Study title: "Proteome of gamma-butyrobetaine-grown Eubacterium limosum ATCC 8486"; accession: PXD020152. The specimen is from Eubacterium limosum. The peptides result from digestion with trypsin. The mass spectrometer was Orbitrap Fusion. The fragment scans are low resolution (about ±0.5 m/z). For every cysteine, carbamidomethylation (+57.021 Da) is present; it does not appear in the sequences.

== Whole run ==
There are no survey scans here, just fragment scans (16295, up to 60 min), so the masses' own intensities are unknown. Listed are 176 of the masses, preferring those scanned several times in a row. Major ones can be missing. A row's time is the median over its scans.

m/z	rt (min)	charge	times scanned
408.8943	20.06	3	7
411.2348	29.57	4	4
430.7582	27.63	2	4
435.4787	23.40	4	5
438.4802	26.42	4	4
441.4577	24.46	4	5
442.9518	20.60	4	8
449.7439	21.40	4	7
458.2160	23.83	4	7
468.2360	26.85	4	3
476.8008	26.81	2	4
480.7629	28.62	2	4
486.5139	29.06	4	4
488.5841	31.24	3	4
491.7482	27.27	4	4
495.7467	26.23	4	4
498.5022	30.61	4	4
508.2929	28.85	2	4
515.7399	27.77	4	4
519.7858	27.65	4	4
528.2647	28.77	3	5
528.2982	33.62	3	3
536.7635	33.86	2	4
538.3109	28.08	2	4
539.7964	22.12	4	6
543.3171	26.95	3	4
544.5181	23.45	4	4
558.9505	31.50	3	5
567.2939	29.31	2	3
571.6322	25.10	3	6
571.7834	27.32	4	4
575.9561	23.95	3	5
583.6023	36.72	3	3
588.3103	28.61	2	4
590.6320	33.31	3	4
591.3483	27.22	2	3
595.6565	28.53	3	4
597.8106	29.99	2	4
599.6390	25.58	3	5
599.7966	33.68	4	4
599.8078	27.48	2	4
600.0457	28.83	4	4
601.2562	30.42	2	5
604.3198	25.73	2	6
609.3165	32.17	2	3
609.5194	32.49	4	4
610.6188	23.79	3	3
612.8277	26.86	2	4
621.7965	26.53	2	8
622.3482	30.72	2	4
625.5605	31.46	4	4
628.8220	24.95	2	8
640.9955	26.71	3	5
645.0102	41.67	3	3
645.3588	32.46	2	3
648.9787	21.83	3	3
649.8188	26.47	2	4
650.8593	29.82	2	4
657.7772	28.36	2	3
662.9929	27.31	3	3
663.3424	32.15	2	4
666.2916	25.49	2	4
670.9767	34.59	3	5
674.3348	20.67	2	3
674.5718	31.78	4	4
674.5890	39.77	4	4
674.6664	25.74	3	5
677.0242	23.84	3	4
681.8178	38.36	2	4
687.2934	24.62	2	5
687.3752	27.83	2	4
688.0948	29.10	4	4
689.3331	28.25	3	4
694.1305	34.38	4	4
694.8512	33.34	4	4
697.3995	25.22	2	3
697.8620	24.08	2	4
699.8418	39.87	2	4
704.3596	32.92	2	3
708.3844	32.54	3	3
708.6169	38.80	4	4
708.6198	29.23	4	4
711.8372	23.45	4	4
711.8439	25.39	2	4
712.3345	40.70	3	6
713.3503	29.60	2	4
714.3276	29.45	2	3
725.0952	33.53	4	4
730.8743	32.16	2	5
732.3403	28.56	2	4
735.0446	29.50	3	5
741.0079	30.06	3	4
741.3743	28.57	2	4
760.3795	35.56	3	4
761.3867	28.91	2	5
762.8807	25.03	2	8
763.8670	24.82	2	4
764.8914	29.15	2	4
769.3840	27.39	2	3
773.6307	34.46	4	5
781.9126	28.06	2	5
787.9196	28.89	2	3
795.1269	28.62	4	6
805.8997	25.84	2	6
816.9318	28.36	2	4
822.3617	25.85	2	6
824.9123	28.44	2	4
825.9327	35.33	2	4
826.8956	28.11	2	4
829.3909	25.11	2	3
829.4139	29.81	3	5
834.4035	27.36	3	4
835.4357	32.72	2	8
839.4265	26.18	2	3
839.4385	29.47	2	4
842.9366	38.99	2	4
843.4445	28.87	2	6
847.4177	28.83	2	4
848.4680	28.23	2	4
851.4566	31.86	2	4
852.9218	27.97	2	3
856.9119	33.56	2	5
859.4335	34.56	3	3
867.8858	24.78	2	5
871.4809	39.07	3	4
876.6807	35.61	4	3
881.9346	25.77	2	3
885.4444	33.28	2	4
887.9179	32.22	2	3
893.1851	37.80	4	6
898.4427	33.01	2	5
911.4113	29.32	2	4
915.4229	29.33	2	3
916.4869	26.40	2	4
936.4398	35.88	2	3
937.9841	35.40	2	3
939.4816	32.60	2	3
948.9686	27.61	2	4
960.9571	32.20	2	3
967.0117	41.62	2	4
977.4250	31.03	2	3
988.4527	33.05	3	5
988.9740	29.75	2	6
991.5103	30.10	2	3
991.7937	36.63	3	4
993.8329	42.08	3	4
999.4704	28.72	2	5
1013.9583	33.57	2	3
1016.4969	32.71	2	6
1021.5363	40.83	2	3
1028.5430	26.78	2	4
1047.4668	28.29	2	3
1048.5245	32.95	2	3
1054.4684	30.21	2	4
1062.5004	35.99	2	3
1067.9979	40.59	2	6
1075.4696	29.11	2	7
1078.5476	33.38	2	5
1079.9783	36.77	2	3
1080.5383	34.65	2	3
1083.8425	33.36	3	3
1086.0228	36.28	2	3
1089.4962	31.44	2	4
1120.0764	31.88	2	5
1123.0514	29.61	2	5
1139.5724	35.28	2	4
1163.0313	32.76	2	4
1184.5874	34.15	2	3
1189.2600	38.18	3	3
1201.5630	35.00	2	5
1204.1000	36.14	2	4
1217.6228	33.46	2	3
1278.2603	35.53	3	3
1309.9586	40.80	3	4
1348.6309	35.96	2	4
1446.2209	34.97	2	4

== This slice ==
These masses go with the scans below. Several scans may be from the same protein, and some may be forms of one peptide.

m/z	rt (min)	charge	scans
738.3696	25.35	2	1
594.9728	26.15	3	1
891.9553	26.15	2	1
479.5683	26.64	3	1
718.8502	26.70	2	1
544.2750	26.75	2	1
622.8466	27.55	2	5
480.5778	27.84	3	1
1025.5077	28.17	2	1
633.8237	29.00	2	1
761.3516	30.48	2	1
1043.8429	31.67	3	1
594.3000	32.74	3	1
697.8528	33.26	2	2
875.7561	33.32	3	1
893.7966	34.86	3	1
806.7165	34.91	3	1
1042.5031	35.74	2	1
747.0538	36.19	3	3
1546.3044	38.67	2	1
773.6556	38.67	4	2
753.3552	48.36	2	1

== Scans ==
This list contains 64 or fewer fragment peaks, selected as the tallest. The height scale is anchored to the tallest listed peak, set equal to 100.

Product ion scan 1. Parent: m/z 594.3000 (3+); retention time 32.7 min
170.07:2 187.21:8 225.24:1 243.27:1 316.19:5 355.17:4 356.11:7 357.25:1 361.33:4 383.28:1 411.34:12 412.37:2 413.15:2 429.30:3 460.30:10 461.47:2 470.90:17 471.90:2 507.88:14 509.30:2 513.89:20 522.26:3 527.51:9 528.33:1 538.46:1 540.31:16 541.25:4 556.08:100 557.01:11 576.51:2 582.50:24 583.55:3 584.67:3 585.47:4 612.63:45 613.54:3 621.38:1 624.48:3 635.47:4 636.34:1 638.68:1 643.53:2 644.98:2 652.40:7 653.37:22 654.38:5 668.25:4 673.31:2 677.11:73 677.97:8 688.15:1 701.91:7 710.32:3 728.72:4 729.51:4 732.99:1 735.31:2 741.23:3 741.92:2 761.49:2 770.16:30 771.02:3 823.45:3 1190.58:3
Proposed peptide: ELGEELGLDHDLVWR
Chance of being right: 99%
From: GMP synthase [glutamine-hydrolyzing] (guaA, A0AAC9QVD6)
Fragment assignments: 361.33 y2; 411.34 b4-H2O; 429.30 b4; 460.30 y3; 461.47 y3 13C; 470.90 y7(2+); 513.89 y13(3+); 527.51 y8(2+); 540.31 b5-H2O; 541.25 b5-H2O 13C; 556.08 y9(2+); 612.63 y10(2+); 652.40 b12-H2O(2+); 653.37 b6-H2O; 654.38 b6-H2O 13C; 677.11 y11(2+); 701.91 b13-H2O(2+); 710.32 b7-H2O; 741.23 y12(2+); 770.16 y13(2+); 823.45 b8-H2O; 1190.58 b11-H2O

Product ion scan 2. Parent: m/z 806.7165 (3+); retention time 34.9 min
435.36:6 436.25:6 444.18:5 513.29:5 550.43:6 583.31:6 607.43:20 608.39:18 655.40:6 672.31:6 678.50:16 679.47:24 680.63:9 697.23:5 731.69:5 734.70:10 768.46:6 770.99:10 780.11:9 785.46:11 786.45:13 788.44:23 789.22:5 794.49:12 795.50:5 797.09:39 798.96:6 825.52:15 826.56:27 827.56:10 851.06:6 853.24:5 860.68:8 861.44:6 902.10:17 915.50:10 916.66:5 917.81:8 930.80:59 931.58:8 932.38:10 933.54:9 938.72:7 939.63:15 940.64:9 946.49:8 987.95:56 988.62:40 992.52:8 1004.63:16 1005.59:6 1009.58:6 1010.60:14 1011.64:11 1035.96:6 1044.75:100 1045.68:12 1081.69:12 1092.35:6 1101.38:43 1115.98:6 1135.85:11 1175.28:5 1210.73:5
Proposed peptide: GCIIDGPLSMDLSISEMSVEHK
Chance of being right: 90%
From: Bifunctional enoyl-CoA hydratase/phosphate acetyltransferase (PTZ04_13800, A0ABT5UQV1)
Fragment assignments: 444.18 b4; 734.70 y20(3+); 797.09 y14(2+); 826.56 b8; 827.56 b8 13C; 902.10 y16(2+); 930.80 y17(2+); 946.49 y8; 987.95 y18(2+); 1044.75 y19(2+); 1101.38 y20(2+)

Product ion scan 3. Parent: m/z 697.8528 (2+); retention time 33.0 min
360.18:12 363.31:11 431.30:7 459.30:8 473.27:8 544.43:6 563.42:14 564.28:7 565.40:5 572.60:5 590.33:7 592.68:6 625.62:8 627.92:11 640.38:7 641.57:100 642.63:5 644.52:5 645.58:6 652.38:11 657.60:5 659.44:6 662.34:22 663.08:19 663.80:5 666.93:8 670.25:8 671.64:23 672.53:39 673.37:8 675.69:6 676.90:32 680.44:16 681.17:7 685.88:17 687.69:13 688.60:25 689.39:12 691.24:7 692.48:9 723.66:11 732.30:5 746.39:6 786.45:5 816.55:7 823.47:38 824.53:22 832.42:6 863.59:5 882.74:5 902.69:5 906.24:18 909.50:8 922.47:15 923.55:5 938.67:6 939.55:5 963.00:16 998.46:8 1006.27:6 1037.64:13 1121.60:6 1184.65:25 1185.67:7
Proposed peptide: IPFDVMESISTR
Chance of being right: 99%
From: GMP synthase [glutamine-hydrolyzing] (guaA, A0AAC9QVD6)
Fragment assignments: 363.31 y3; 459.30 y4-NH3; 473.27 b4; 544.43 a5; 563.42 y5; 641.57 y11(2+); 692.48 y6; 823.47 y7; 824.53 y7 13C; 832.42 b7; 922.47 y8; 923.55 y8 13C; 1037.64 y9; 1184.65 y10; 1185.67 y10 13C

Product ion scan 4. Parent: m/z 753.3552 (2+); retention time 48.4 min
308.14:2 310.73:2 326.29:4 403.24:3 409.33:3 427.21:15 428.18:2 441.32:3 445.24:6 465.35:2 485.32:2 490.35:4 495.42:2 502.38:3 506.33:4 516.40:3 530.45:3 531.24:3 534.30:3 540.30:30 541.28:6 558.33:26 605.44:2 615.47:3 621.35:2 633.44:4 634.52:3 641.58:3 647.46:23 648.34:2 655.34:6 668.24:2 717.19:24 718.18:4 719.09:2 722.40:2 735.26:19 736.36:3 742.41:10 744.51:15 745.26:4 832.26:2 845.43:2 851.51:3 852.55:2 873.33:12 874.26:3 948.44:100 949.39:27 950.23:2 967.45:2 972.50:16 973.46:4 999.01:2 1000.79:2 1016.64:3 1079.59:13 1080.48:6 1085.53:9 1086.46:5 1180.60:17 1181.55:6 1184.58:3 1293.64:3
Proposed peptide: YGSIIVMSDMDFK
Chance of being right: 99%
From: Acetyl-CoA decarbonylase/synthase complex subunit gamma (acsC, A0AAC9W2C6)
Fragment assignments: 308.14 b3; 403.24 b4-H2O; 409.33 y3; 506.33 a5; 516.40 b5-H2O; 534.30 b5; 540.30 y4; 541.28 y4 13C; 615.47 b6-H2O; 633.44 b6; 655.34 y5; 742.41 y6; 744.51 precursor-H2O(2+); 851.51 b8; 873.33 y7; 874.26 y7 13C; 948.44 b9-H2O; 949.39 b9-H2O 13C; 972.50 y8; 973.46 y8 13C; 1079.59 b10-H2O; 1080.48 b10-H2O 13C; 1085.53 y9; 1086.46 y9 13C; 1180.60 y10-H2O; 1184.58 a11

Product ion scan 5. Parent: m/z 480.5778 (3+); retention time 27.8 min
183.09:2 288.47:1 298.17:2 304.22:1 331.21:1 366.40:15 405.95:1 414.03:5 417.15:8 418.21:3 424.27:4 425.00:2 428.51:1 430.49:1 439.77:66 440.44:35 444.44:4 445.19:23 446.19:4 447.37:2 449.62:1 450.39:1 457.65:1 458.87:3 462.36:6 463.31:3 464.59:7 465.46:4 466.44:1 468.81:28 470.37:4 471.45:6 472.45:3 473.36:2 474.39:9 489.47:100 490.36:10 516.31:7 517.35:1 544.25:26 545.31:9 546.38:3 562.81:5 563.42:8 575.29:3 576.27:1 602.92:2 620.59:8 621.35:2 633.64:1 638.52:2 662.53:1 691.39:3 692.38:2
Proposed peptide: EADFVFRDEIAK
Chance of being right: 99%
From: GMP synthase [glutamine-hydrolyzing] (guaA, A0AAC9QVD6)
Fragment assignments: 298.17 b3-H2O; 366.40 y6(2+); 439.77 y7(2+); 445.19 b4-H2O; 446.19 b4-H2O 13C; 489.47 y8(2+); 544.25 b5-H2O; 545.31 b5-H2O 13C; 562.81 y9(2+); 575.29 y5; 576.27 y5 13C; 620.59 y10(2+); 691.39 b6-H2O; 692.38 b6-H2O 13C

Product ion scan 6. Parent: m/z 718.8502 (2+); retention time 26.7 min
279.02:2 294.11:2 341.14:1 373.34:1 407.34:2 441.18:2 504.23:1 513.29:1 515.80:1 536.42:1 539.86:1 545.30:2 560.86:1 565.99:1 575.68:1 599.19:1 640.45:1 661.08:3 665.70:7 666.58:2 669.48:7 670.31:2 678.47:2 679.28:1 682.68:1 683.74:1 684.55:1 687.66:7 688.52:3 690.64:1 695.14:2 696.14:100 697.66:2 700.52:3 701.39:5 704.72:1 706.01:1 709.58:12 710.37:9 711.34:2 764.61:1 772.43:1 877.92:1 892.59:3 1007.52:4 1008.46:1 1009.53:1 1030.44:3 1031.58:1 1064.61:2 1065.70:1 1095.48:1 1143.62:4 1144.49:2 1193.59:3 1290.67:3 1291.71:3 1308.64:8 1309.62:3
Proposed peptide: KDEGDQVEEIFK
Chance of being right: 99%
From: GMP synthase [glutamine-hydrolyzing] (guaA, A0AAC9QVD6)
Fragment assignments: 545.30 b5; 709.58 precursor-H2O(2+); 892.59 y7; 1007.52 y8; 1008.46 y8 13C; 1030.44 b9; 1031.58 b9 13C; 1143.62 b10; 1144.49 b10 13C; 1193.59 y10; 1308.64 y11; 1309.62 y11 13C

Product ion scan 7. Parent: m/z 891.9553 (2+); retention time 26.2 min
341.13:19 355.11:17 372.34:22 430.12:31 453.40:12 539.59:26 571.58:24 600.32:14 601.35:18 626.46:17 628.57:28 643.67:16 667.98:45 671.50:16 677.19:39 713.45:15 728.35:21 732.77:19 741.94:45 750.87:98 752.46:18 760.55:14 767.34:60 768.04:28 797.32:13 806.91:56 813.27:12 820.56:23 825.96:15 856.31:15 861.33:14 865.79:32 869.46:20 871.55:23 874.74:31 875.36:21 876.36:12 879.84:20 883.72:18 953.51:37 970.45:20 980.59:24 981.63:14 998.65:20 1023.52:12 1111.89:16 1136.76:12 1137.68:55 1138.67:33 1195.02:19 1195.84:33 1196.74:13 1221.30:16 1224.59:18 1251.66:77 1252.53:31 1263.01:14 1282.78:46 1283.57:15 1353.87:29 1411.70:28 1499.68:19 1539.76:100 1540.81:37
Proposed peptide: GIIFTGGPSSVHEEGAPK
Chance of being right: 99%
From: GMP synthase [glutamine-hydrolyzing] (guaA, A0AAC9QVD6)
Fragment assignments: 372.34 y4; 626.46 y13(2+); 677.19 y14(2+); 767.34 y7; 806.91 y16(2+); 953.51 y9; 998.65 b11-H2O; 1023.52 y10-NH3; 1137.68 y11; 1138.67 y11 13C; 1251.66 y13; 1252.53 y13 13C; 1282.78 b13; 1411.70 b14; 1499.68 y15; 1539.76 b16; 1540.81 b16 13C

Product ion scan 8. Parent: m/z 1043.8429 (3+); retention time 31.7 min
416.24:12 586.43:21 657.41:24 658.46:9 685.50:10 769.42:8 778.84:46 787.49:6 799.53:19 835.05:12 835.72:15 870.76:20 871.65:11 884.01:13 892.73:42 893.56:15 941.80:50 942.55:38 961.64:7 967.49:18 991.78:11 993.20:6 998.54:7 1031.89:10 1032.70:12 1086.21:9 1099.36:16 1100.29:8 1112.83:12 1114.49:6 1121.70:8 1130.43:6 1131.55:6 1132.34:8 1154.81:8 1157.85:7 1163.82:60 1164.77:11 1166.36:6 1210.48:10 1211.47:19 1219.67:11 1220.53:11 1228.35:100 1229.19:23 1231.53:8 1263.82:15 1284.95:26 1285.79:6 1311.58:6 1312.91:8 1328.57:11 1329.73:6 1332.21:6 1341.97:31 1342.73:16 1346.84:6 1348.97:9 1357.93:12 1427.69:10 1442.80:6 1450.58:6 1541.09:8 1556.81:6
Proposed peptide: ETGCNLEENTVVDIKDENQAANVAVGLAR
Chance of being right: 99%
From: Bifunctional enoyl-CoA hydratase/phosphate acetyltransferase (PTZ04_13800, A0ABT5UQV1)
Fragment assignments: 416.24 y4; 586.43 y6; 685.50 y7; 769.42 y15-H2O(2+); 778.84 y15(2+) or b14-H2O(2+); 787.49 b7-NH3; 799.53 y8; 835.05 y16(2+); 870.76 y9; 871.65 y9 13C; 892.73 y17(2+); 941.80 y10; 967.49 y27(3+); 991.78 y19(2+); 1086.21 b19-H2O(2+); 1099.36 y21(2+); 1121.70 b20-H2O(2+); 1154.81 y22-H2O(2+); 1163.82 y22(2+); 1166.36 b21(2+); 1228.35 y23(2+); 1263.82 b23-H2O(2+); 1284.95 y24(2+); 1312.91 y13; 1328.57 b12-H2O; 1329.73 b12-H2O 13C; 1341.97 y25(2+); 1346.84 b12; 1357.93 b25(2+); 1427.69 y14; 1442.80 b27(2+); 1450.58 y27(2+); 1556.81 b14-H2O

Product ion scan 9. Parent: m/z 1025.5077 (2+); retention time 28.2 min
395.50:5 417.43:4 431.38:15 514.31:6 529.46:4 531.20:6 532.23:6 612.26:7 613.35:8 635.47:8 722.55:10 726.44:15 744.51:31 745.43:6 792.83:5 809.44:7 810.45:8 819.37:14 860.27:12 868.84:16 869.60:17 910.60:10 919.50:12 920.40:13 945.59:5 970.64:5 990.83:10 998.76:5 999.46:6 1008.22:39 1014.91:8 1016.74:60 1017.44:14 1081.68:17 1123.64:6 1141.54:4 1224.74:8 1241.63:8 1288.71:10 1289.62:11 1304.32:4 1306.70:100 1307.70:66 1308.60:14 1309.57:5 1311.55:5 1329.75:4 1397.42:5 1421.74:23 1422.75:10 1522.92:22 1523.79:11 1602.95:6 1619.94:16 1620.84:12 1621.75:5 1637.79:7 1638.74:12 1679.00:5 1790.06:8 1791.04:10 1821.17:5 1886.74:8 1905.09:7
Proposed peptide: VLTVDTDPQGNTSSGFGINK
Chance of being right: 99%
From: Sporulation initiation inhibitor protein Soj (B2M23_03135, A0AAC9QYL3)
Fragment assignments: 395.50 b4-H2O; 431.38 y4; 635.47 y6; 722.55 y7; 726.44 b7-H2O; 744.51 b7; 745.43 b7 13C; 809.44 y8; 810.45 y16-H2O(2+); 819.37 y16(2+); 860.27 y17-H2O(2+); 910.60 y9; 919.50 y18(2+); 1016.74 precursor-H2O(2+); 1017.44 precursor-NH3(2+); 1081.68 y11; 1123.64 b11-NH3; 1224.74 b12-NH3; 1241.63 b12; 1288.71 y13-H2O; 1306.70 y13; 1307.70 y13 13C; 1421.74 y14; 1422.75 y14 13C; 1522.92 y15; 1523.79 y15 13C; 1602.95 b16-NH3; 1619.94 b16; 1637.79 y16; 1790.06 b18; 1791.04 b18 13C

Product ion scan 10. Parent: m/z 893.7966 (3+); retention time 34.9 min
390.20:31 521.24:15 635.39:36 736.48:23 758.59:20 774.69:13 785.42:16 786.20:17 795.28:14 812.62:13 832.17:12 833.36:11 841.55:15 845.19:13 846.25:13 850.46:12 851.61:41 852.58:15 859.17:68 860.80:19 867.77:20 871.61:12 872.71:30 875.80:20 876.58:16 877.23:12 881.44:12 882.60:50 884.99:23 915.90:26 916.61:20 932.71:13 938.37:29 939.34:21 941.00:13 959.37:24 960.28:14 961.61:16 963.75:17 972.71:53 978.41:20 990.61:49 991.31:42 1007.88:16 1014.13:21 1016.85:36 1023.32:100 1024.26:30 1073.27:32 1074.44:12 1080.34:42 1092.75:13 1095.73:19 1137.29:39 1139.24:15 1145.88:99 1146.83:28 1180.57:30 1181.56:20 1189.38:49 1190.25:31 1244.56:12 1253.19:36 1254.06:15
Proposed peptide: NLHILPSNLELAGSEIELTNMSQR
Chance of being right: 90%
From: Sporulation initiation inhibitor protein Soj (B2M23_03135, A0AAC9QYL3)
Fragment assignments: 390.20 y3; 521.24 y4; 635.39 y5; 736.48 y6; 758.59 b7-NH3; 786.20 b15-H2O(2+); 795.28 b15(2+); 851.61 b16(2+); 871.61 b8-H2O; 961.61 y8-NH3; 963.75 b18-H2O(2+); 972.71 b18(2+); 978.41 y8; 1014.13 b19-H2O(2+); 1023.32 b19(2+); 1080.34 b20(2+); 1145.88 b21(2+); 1189.38 b22(2+); 1253.19 b23(2+)

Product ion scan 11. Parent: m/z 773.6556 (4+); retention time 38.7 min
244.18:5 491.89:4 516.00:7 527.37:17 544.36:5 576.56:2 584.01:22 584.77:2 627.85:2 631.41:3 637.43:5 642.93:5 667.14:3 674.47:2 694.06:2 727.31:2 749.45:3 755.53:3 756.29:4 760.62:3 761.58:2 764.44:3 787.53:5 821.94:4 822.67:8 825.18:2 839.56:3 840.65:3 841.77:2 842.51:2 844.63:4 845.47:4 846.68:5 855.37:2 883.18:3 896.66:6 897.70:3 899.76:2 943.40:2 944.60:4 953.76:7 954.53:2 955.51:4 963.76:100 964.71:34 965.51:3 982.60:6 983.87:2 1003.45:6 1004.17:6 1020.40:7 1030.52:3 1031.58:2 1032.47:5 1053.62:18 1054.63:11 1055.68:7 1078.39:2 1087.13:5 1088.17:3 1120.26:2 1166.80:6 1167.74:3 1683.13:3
Proposed peptide: VAVLQGDVAEALPDWEVIVGPTEAM[+15.9949]QIPK
Chance of being right: 90%
From: Acetyl-CoA decarbonylase/synthase complex subunit gamma (acsC, A0AAC9W2C6)
Fragment assignments: 244.18 y2; 516.00 y9(2+); 527.37 b11(2+); 544.36 y10(2+); 584.01 b12(2+); 755.53 y14-H2O(2+); 944.60 b18-H2O(2+); 953.76 b18(2+); 963.76 y17(2+); 982.60 b10; 1030.52 y9; 1031.58 y9 13C; 1053.62 b11; 1054.63 b11 13C; 1120.26 y20(2+); 1166.80 b12; 1167.74 b12 13C

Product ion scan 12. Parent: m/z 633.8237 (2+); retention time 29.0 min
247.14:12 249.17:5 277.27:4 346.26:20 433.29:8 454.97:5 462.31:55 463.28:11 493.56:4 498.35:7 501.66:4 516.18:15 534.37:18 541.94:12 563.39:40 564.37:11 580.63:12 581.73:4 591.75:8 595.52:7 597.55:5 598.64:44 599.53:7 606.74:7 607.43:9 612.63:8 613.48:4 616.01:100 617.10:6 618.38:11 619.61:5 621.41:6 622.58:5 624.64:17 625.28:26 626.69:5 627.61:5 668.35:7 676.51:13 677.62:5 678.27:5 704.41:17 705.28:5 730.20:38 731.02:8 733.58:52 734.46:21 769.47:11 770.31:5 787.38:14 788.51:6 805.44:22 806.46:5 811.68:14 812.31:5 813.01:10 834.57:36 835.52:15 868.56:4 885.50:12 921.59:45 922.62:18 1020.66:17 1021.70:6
Proposed peptide: MDVSTGLTPAFK
Chance of being right: 99%
From: GTP-binding protein (PTZ04_02880, A0ABT5UJV4)
Fragment assignments: 247.14 b2; 277.27 y2-NH3; 346.26 b3; 433.29 b4; 462.31 y4; 463.28 y4 13C; 534.37 b5; 563.39 y5; 564.37 y5 13C; 676.51 y6; 677.62 y6 13C; 704.41 b7; 705.28 b7 13C; 733.58 y7; 734.46 y7 13C; 787.38 b8-H2O; 788.51 b8-H2O 13C; 805.44 b8; 806.46 b8 13C; 834.57 y8; 835.52 y8 13C; 921.59 y9; 922.62 y9 13C; 1020.66 y10; 1021.70 y10 13C

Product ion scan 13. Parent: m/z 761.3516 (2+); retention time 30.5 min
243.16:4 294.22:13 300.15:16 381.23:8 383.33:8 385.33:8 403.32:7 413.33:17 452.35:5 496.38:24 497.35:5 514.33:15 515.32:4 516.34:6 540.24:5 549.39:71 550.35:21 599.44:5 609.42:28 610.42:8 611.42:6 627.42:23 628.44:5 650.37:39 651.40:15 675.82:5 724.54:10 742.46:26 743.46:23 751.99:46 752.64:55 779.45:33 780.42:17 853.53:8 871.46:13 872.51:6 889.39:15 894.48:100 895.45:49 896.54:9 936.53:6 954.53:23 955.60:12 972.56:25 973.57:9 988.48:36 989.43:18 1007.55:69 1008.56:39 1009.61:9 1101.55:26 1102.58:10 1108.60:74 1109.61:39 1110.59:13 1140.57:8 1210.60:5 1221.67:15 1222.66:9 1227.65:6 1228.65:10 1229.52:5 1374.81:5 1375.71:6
Against scan 4, this peptide measures about 15.99 Da heavier. The peaks in common include that scan's y4 and y6. Moved by the same mass: scan 4's y7 to 889.39, y8 to 988.48, y9 to 1101.55.
Proposed peptide: YGSIIVM[+15.9949]SDMDFK
Chance of being right: 98%
From: Acetyl-CoA decarbonylase/synthase complex subunit gamma (acsC, A0AAC9W2C6)
Fragment assignments: 294.22 y2; 403.32 b4-H2O; 516.34 b5-H2O; 540.24 y4; 742.46 y6; 752.64 precursor-H2O(2+); 871.46 y7-H2O; 889.39 y7; 954.53 a9; 988.48 y8; 989.43 y8 13C; 1101.55 y9; 1102.58 y9 13C; 1210.60 b11-H2O; 1228.65 b11; 1229.52 b11 13C; 1375.71 b12

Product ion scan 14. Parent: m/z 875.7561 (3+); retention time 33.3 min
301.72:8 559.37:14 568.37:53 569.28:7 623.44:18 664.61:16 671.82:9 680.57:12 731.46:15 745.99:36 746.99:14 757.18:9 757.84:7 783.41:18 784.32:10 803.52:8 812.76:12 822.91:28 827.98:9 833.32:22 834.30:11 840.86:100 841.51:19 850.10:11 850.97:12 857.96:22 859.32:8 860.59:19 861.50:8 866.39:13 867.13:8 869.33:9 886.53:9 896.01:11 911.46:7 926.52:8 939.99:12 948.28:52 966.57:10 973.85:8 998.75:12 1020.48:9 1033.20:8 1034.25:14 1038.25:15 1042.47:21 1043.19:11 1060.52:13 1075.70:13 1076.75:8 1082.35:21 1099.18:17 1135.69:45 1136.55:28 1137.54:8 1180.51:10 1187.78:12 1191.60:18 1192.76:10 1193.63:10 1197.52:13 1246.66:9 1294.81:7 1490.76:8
Proposed peptide: ISCLSAVETVNANMPDGYDAAVLSK
Chance of being right: 90%
From: Bifunctional enoyl-CoA hydratase/phosphate acetyltransferase (PTZ04_13800, A0ABT5UQV1)
Fragment assignments: 568.37 y11(2+); 623.44 b12(2+); 680.57 b13(2+); 731.46 b7; 745.99 b14(2+); 783.41 y15(2+); 833.32 y16(2+); 860.59 b8; 861.50 b8 13C; 866.39 y8; 948.28 y18(2+); 1033.20 y20(2+); 1060.52 b10; 1135.69 y11; 1136.55 y11 13C; 1187.78 b23-H2O(2+); 1490.76 b14

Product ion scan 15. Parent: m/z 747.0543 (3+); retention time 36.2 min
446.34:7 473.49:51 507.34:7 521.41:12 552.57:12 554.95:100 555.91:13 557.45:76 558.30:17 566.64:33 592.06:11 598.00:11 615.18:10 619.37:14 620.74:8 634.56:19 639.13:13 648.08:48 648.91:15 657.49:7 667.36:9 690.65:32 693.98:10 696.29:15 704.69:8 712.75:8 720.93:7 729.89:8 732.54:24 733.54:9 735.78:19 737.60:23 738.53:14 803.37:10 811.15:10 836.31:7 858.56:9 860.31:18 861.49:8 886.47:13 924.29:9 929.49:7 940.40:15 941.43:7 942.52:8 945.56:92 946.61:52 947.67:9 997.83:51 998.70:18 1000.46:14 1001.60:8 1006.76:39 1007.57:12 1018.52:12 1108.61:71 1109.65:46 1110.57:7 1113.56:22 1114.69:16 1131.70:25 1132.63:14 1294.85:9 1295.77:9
Proposed peptide: NIDYLLQGTIYPDVIESGTK
Chance of being right: 99%
From: GMP synthase [glutamine-hydrolyzing] (guaA, A0AAC9QVD6)
Fragment assignments: 473.49 y9(2+); 521.41 y5; 554.95 y10(2+); 557.45 b10-H2O(2+); 566.64 b10(2+); 619.37 b5; 634.56 y6; 639.13 b11-H2O(2+); 648.08 b11(2+); 690.65 y13(2+); 696.29 b12(2+); 732.54 b6; 803.37 b14(2+); 811.15 y15(2+); 860.31 b15(2+) or b7; 945.56 y9; 946.61 y9 13C; 1006.76 y18(2+); 1018.52 b9; 1108.61 y10; 1109.65 y10 13C; 1131.70 b10; 1132.63 b10 13C; 1294.85 b11

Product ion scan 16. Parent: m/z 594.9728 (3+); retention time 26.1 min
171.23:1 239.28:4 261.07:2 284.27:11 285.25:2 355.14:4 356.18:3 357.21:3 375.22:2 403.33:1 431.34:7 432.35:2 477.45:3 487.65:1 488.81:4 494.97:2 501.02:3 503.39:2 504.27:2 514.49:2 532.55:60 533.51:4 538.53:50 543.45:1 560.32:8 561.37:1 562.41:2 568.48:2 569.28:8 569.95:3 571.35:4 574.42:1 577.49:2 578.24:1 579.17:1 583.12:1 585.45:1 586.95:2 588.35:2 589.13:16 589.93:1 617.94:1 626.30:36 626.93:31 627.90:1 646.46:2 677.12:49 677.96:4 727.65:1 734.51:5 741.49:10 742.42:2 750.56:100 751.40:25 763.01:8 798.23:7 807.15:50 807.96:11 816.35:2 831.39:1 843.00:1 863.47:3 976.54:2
Same neutral mass as scan 7, in a different charge state and at about the same time. Shared peaks include scan 7's y13(2+), y14(2+) and y16(2+).
Proposed peptide: GIIFTGGPSSVHEEGAPK
Chance of being right: 99%
From: GMP synthase [glutamine-hydrolyzing] (guaA, A0AAC9QVD6)
Fragment assignments: 284.27 b3; 431.34 b4; 432.35 b4 13C; 477.45 y9(2+); 514.49 b5-H2O; 532.55 b5; 533.51 b5 13C; 538.53 y16(3+); 560.32 y11-H2O(2+); 569.28 y11(2+); 571.35 b6-H2O; 626.30 y13(2+); 677.12 y14(2+); 741.49 y15-H2O(2+); 750.56 y15(2+); 807.15 y16(2+); 863.47 y17(2+)

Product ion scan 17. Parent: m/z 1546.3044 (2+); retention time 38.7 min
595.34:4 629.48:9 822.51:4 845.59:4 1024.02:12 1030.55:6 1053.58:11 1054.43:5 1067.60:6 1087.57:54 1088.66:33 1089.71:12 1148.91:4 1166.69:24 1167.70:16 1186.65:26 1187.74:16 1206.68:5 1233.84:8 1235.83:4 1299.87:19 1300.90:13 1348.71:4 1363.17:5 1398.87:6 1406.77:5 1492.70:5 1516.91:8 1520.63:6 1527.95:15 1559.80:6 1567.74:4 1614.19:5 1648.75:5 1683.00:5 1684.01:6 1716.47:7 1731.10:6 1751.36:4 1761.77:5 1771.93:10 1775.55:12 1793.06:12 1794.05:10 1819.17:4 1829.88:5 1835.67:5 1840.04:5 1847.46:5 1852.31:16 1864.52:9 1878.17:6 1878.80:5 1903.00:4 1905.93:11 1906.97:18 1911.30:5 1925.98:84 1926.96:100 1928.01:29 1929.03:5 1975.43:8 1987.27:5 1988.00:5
The same neutral mass as scan 11, at another charge and at about the same time. Recurring here: scan 11's b11, b12 and y9.
Proposed peptide: VAVLQGDVAEALPDWEVIVGPTEAM[+15.9949]QIPK
Chance of being right: 90%
From: Acetyl-CoA decarbonylase/synthase complex subunit gamma (acsC, A0AAC9W2C6)
Fragment assignments: 1030.55 y9; 1053.58 b11; 1054.43 b11 13C; 1087.57 y10; 1088.66 y10 13C; 1166.69 b12; 1167.70 b12 13C; 1186.65 y11; 1187.74 y11 13C; 1235.83 a13; 1299.87 y12; 1300.90 y12 13C; 1398.87 y13; 1527.95 y14; 1793.06 b17; 1794.05 b17 13C; 1905.93 b18; 1925.98 y17; 1926.96 y17 13C; 1988.00 b19-NH3

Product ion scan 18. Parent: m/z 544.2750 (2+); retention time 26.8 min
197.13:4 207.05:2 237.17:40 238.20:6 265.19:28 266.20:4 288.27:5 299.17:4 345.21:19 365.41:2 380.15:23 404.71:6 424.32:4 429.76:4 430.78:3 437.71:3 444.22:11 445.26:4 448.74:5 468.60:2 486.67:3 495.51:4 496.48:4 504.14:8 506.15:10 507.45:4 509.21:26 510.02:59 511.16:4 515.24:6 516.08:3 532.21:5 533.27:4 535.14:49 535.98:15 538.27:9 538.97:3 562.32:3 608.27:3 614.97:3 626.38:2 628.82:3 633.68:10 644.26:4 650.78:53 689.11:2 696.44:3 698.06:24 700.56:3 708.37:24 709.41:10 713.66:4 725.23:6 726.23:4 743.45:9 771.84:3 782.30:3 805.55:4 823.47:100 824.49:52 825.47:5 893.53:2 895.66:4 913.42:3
Proposed peptide: TYDYTVGLR
Chance of being right: 99%
From: GMP synthase [glutamine-hydrolyzing] (guaA, A0AAC9QVD6)
Fragment assignments: 237.17 a2; 265.19 b2; 288.27 y2; 345.21 y3; 380.15 b3; 444.22 y4; 445.26 y4 13C; 515.24 a4; 535.14 precursor-H2O(2+); 644.26 b5; 708.37 y6; 709.41 y6 13C; 725.23 b6-H2O; 743.45 b6; 782.30 b7-H2O; 823.47 y7; 824.49 y7 13C; 913.42 b8

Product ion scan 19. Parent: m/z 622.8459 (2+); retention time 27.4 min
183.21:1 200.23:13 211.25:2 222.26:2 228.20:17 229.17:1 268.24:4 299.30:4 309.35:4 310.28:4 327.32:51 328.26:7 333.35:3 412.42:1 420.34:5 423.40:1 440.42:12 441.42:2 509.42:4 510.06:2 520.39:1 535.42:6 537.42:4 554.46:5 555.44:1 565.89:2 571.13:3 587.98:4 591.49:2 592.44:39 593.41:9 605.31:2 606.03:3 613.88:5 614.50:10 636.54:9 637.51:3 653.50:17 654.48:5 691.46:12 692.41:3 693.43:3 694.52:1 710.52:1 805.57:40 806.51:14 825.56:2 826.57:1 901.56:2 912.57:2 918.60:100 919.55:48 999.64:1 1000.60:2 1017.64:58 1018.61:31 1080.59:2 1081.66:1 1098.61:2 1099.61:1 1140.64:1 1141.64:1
Proposed peptide: NLVLNVGDSSVK
Chance of being right: 99%
From: Acetyl-CoA decarbonylase/synthase complex subunit gamma (acsC, A0AAC9W2C6)
Fragment assignments: 200.23 a2; 211.25 b2-NH3; 228.20 b2; 299.30 a3; 309.35 b3-H2O; 310.28 b3-NH3; 327.32 b3; 333.35 y3; 420.34 y4; 423.40 b4-NH3; 440.42 b4; 441.42 b4 13C; 509.42 y10(2+); 535.42 y5; 537.42 b5-NH3; 554.46 b5; 555.44 b5 13C; 592.44 y6; 593.41 y6 13C; 613.88 precursor-H2O(2+); 636.54 b6-NH3; 637.51 b6-NH3 13C; 653.50 b6; 654.48 b6 13C; 691.46 y7; 692.41 y7 13C; 710.52 b7; 805.57 y8; 806.51 y8 13C; 825.56 b8; 826.57 b8 13C; 912.57 b9; 918.60 y9; 919.55 y9 13C; 1017.64 y10; 1018.61 y10 13C

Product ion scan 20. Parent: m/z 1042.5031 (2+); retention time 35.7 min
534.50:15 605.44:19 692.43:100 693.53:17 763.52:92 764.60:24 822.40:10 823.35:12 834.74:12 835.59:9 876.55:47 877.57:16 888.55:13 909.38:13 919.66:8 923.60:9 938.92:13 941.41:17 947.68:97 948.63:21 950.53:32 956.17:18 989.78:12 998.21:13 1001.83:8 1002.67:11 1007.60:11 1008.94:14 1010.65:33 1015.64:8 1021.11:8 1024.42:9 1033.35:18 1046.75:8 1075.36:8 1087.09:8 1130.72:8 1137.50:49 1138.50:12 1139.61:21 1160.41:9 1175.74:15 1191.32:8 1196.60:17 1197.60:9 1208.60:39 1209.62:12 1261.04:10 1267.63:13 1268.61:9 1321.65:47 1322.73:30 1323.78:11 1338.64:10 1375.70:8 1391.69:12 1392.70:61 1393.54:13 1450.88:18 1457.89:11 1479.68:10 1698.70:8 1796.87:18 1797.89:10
Proposed peptide: IACCEQM[+15.9949]EVALASAFVLR
Chance of being right: 99%
From: Acetyl-CoA decarbonylase/synthase complex subunit gamma (acsC, A0AAC9W2C6)
Fragment assignments: 534.50 y4; 605.44 y5; 692.43 y6; 693.53 y6 13C; 763.52 y7; 764.60 y7 13C; 876.55 y8; 877.57 y8 13C; 909.38 b7; 947.68 y9; 948.63 y9 13C; 950.53 y16(2+); 1046.75 y10; 1137.50 b9; 1138.50 b9 13C; 1175.74 y11; 1208.60 b10; 1209.62 b10 13C; 1321.65 b11; 1375.70 b12-NH3; 1392.70 b12; 1393.54 b12 13C; 1450.88 y13; 1479.68 b13; 1796.87 b16; 1797.89 b16 13C

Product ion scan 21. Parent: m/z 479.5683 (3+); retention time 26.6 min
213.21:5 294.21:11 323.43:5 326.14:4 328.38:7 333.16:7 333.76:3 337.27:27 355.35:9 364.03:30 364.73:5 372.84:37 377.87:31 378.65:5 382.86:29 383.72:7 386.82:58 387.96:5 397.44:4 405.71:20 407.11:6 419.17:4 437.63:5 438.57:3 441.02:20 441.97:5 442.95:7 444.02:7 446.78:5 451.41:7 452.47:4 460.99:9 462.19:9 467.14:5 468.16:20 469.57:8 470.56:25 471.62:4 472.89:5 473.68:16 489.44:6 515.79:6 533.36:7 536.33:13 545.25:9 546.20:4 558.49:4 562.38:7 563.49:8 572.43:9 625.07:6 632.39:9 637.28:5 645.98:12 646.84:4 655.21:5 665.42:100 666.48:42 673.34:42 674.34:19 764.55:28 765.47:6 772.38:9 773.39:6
Proposed peptide: KDEGDQVEEIFK
Chance of being right: 99%
From: GMP synthase [glutamine-hydrolyzing] (guaA, A0AAC9QVD6)
Fragment assignments: 294.21 y2; 337.27 b6(2+); 377.87 b7-H2O(2+); 382.86 y6(2+); 386.82 b7(2+); 446.78 y7(2+); 473.68 precursor-H2O(3+); 515.79 b9(2+); 536.33 y4; 545.25 b5; 546.20 b5 13C; 572.43 b10(2+); 645.98 b11(2+) or y11-H2O(2+); 665.42 y5; 666.48 y5 13C; 673.34 b6; 674.34 b6 13C; 764.55 y6; 765.47 y6 13C; 772.38 b7; 773.39 b7 13C

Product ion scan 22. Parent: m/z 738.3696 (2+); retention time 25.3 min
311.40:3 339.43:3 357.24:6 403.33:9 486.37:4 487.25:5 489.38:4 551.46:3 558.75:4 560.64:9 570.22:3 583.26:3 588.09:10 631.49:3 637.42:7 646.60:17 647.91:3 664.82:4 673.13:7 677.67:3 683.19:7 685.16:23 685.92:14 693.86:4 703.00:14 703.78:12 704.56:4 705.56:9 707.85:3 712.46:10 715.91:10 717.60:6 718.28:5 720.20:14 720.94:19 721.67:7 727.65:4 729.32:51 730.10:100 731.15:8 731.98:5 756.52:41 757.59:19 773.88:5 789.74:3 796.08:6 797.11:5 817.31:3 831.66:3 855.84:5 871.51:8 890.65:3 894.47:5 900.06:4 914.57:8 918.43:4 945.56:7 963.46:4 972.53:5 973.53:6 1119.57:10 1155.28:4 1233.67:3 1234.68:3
Proposed peptide: QN[+0.9840]IFTDPQKPMR
Chance of being right: 80%
Other possibilities: Q[+0.9840]NIFTDPQKPMR - 10%
The peaks do not settle the modification site.
From: Acetyl-CoA decarbonylase/synthase complex subunit gamma (acsC, A0AAC9W2C6)
Fragment assignments for the first candidate: 357.24 b3; 403.33 y3; 486.37 b4-H2O; 487.25 b4-NH3; 560.64 y9(2+); 588.09 b5-NH3; 720.20 b6; 729.32 precursor-H2O(2+); 756.52 y6; 757.59 y6 13C; 817.31 b7; 871.51 y7; 945.56 b8; 972.53 y8; 1119.57 y9

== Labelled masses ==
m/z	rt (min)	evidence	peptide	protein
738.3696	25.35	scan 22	QN[+0.9840]IFTDPQKPMR (site uncertain)	acsC
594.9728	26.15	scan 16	GIIFTGGPSSVHEEGAPK	guaA
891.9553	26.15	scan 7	GIIFTGGPSSVHEEGAPK	guaA
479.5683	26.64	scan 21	KDEGDQVEEIFK	guaA
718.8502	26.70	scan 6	KDEGDQVEEIFK	guaA
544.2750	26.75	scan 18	TYDYTVGLR	guaA
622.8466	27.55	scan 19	NLVLNVGDSSVK	acsC
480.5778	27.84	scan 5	EADFVFRDEIAK	guaA
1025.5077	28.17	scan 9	VLTVDTDPQGNTSSGFGINK	Sporulation initiation inhibitor protein Soj (A0AAC9QYL3)
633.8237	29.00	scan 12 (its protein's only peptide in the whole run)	MDVSTGLTPAFK	GTP-binding protein (A0ABT5UJV4) (rests on one peptide)
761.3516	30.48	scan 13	YGSIIVM[+15.9949]SDMDFK	acsC
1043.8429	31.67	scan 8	ETGCNLEENTVVDIKDENQAANVAVGLAR	Bifunctional enoyl-CoA hydratase/phosphate acetyltransferase (A0ABT5UQV1)
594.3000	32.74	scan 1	ELGEELGLDHDLVWR	guaA
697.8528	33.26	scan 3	IPFDVMESISTR	guaA
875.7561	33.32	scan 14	ISCLSAVETVNANMPDGYDAAVLSK	Bifunctional enoyl-CoA hydratase/phosphate acetyltransferase (A0ABT5UQV1)
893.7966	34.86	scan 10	NLHILPSNLELAGSEIELTNMSQR	Sporulation initiation inhibitor protein Soj (A0AAC9QYL3)
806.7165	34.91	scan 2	GCIIDGPLSMDLSISEMSVEHK	Bifunctional enoyl-CoA hydratase/phosphate acetyltransferase (A0ABT5UQV1)
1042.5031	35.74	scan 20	IACCEQM[+15.9949]EVALASAFVLR	acsC
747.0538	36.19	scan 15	NIDYLLQGTIYPDVIESGTK	guaA
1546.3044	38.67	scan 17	VAVLQGDVAEALPDWEVIVGPTEAM[+15.9949]QIPK	acsC
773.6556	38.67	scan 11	VAVLQGDVAEALPDWEVIVGPTEAM[+15.9949]QIPK	acsC
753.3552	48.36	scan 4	YGSIIVMSDMDFK	acsC

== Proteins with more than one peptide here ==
- Scans 1, 3, 5, 6, 7, 15, 16, 18 and 21: 7 peptides of GMP synthase [glutamine-hydrolyzing] (guaA, A0AAC9QVD6). These scans cover residues 50-67, 257-268, 318-337, 373-387, 413-424, 452-460 and 475-486 of its 512 residues.
- Scans 2, 8 and 14: 3 peptides of Bifunctional enoyl-CoA hydratase/phosphate acetyltransferase (PTZ04_13800, A0ABT5UQV1). These scans cover residues 62-90, 176-200 and 209-230 of its 305 residues.
- Scans 4, 11, 13, 17, 19, 20 and 22: 5 peptides of Acetyl-CoA decarbonylase/synthase complex subunit gamma (acsC, A0AAC9W2C6). These scans cover residues 226-237, 269-299, 309-320 and 411-439 of its 448 residues.
- Scans 9 and 10: 2 peptides of Sporulation initiation inhibitor protein Soj (B2M23_03135, A0AAC9QYL3). These scans cover residues 34-53 and 81-104 of its 254 residues.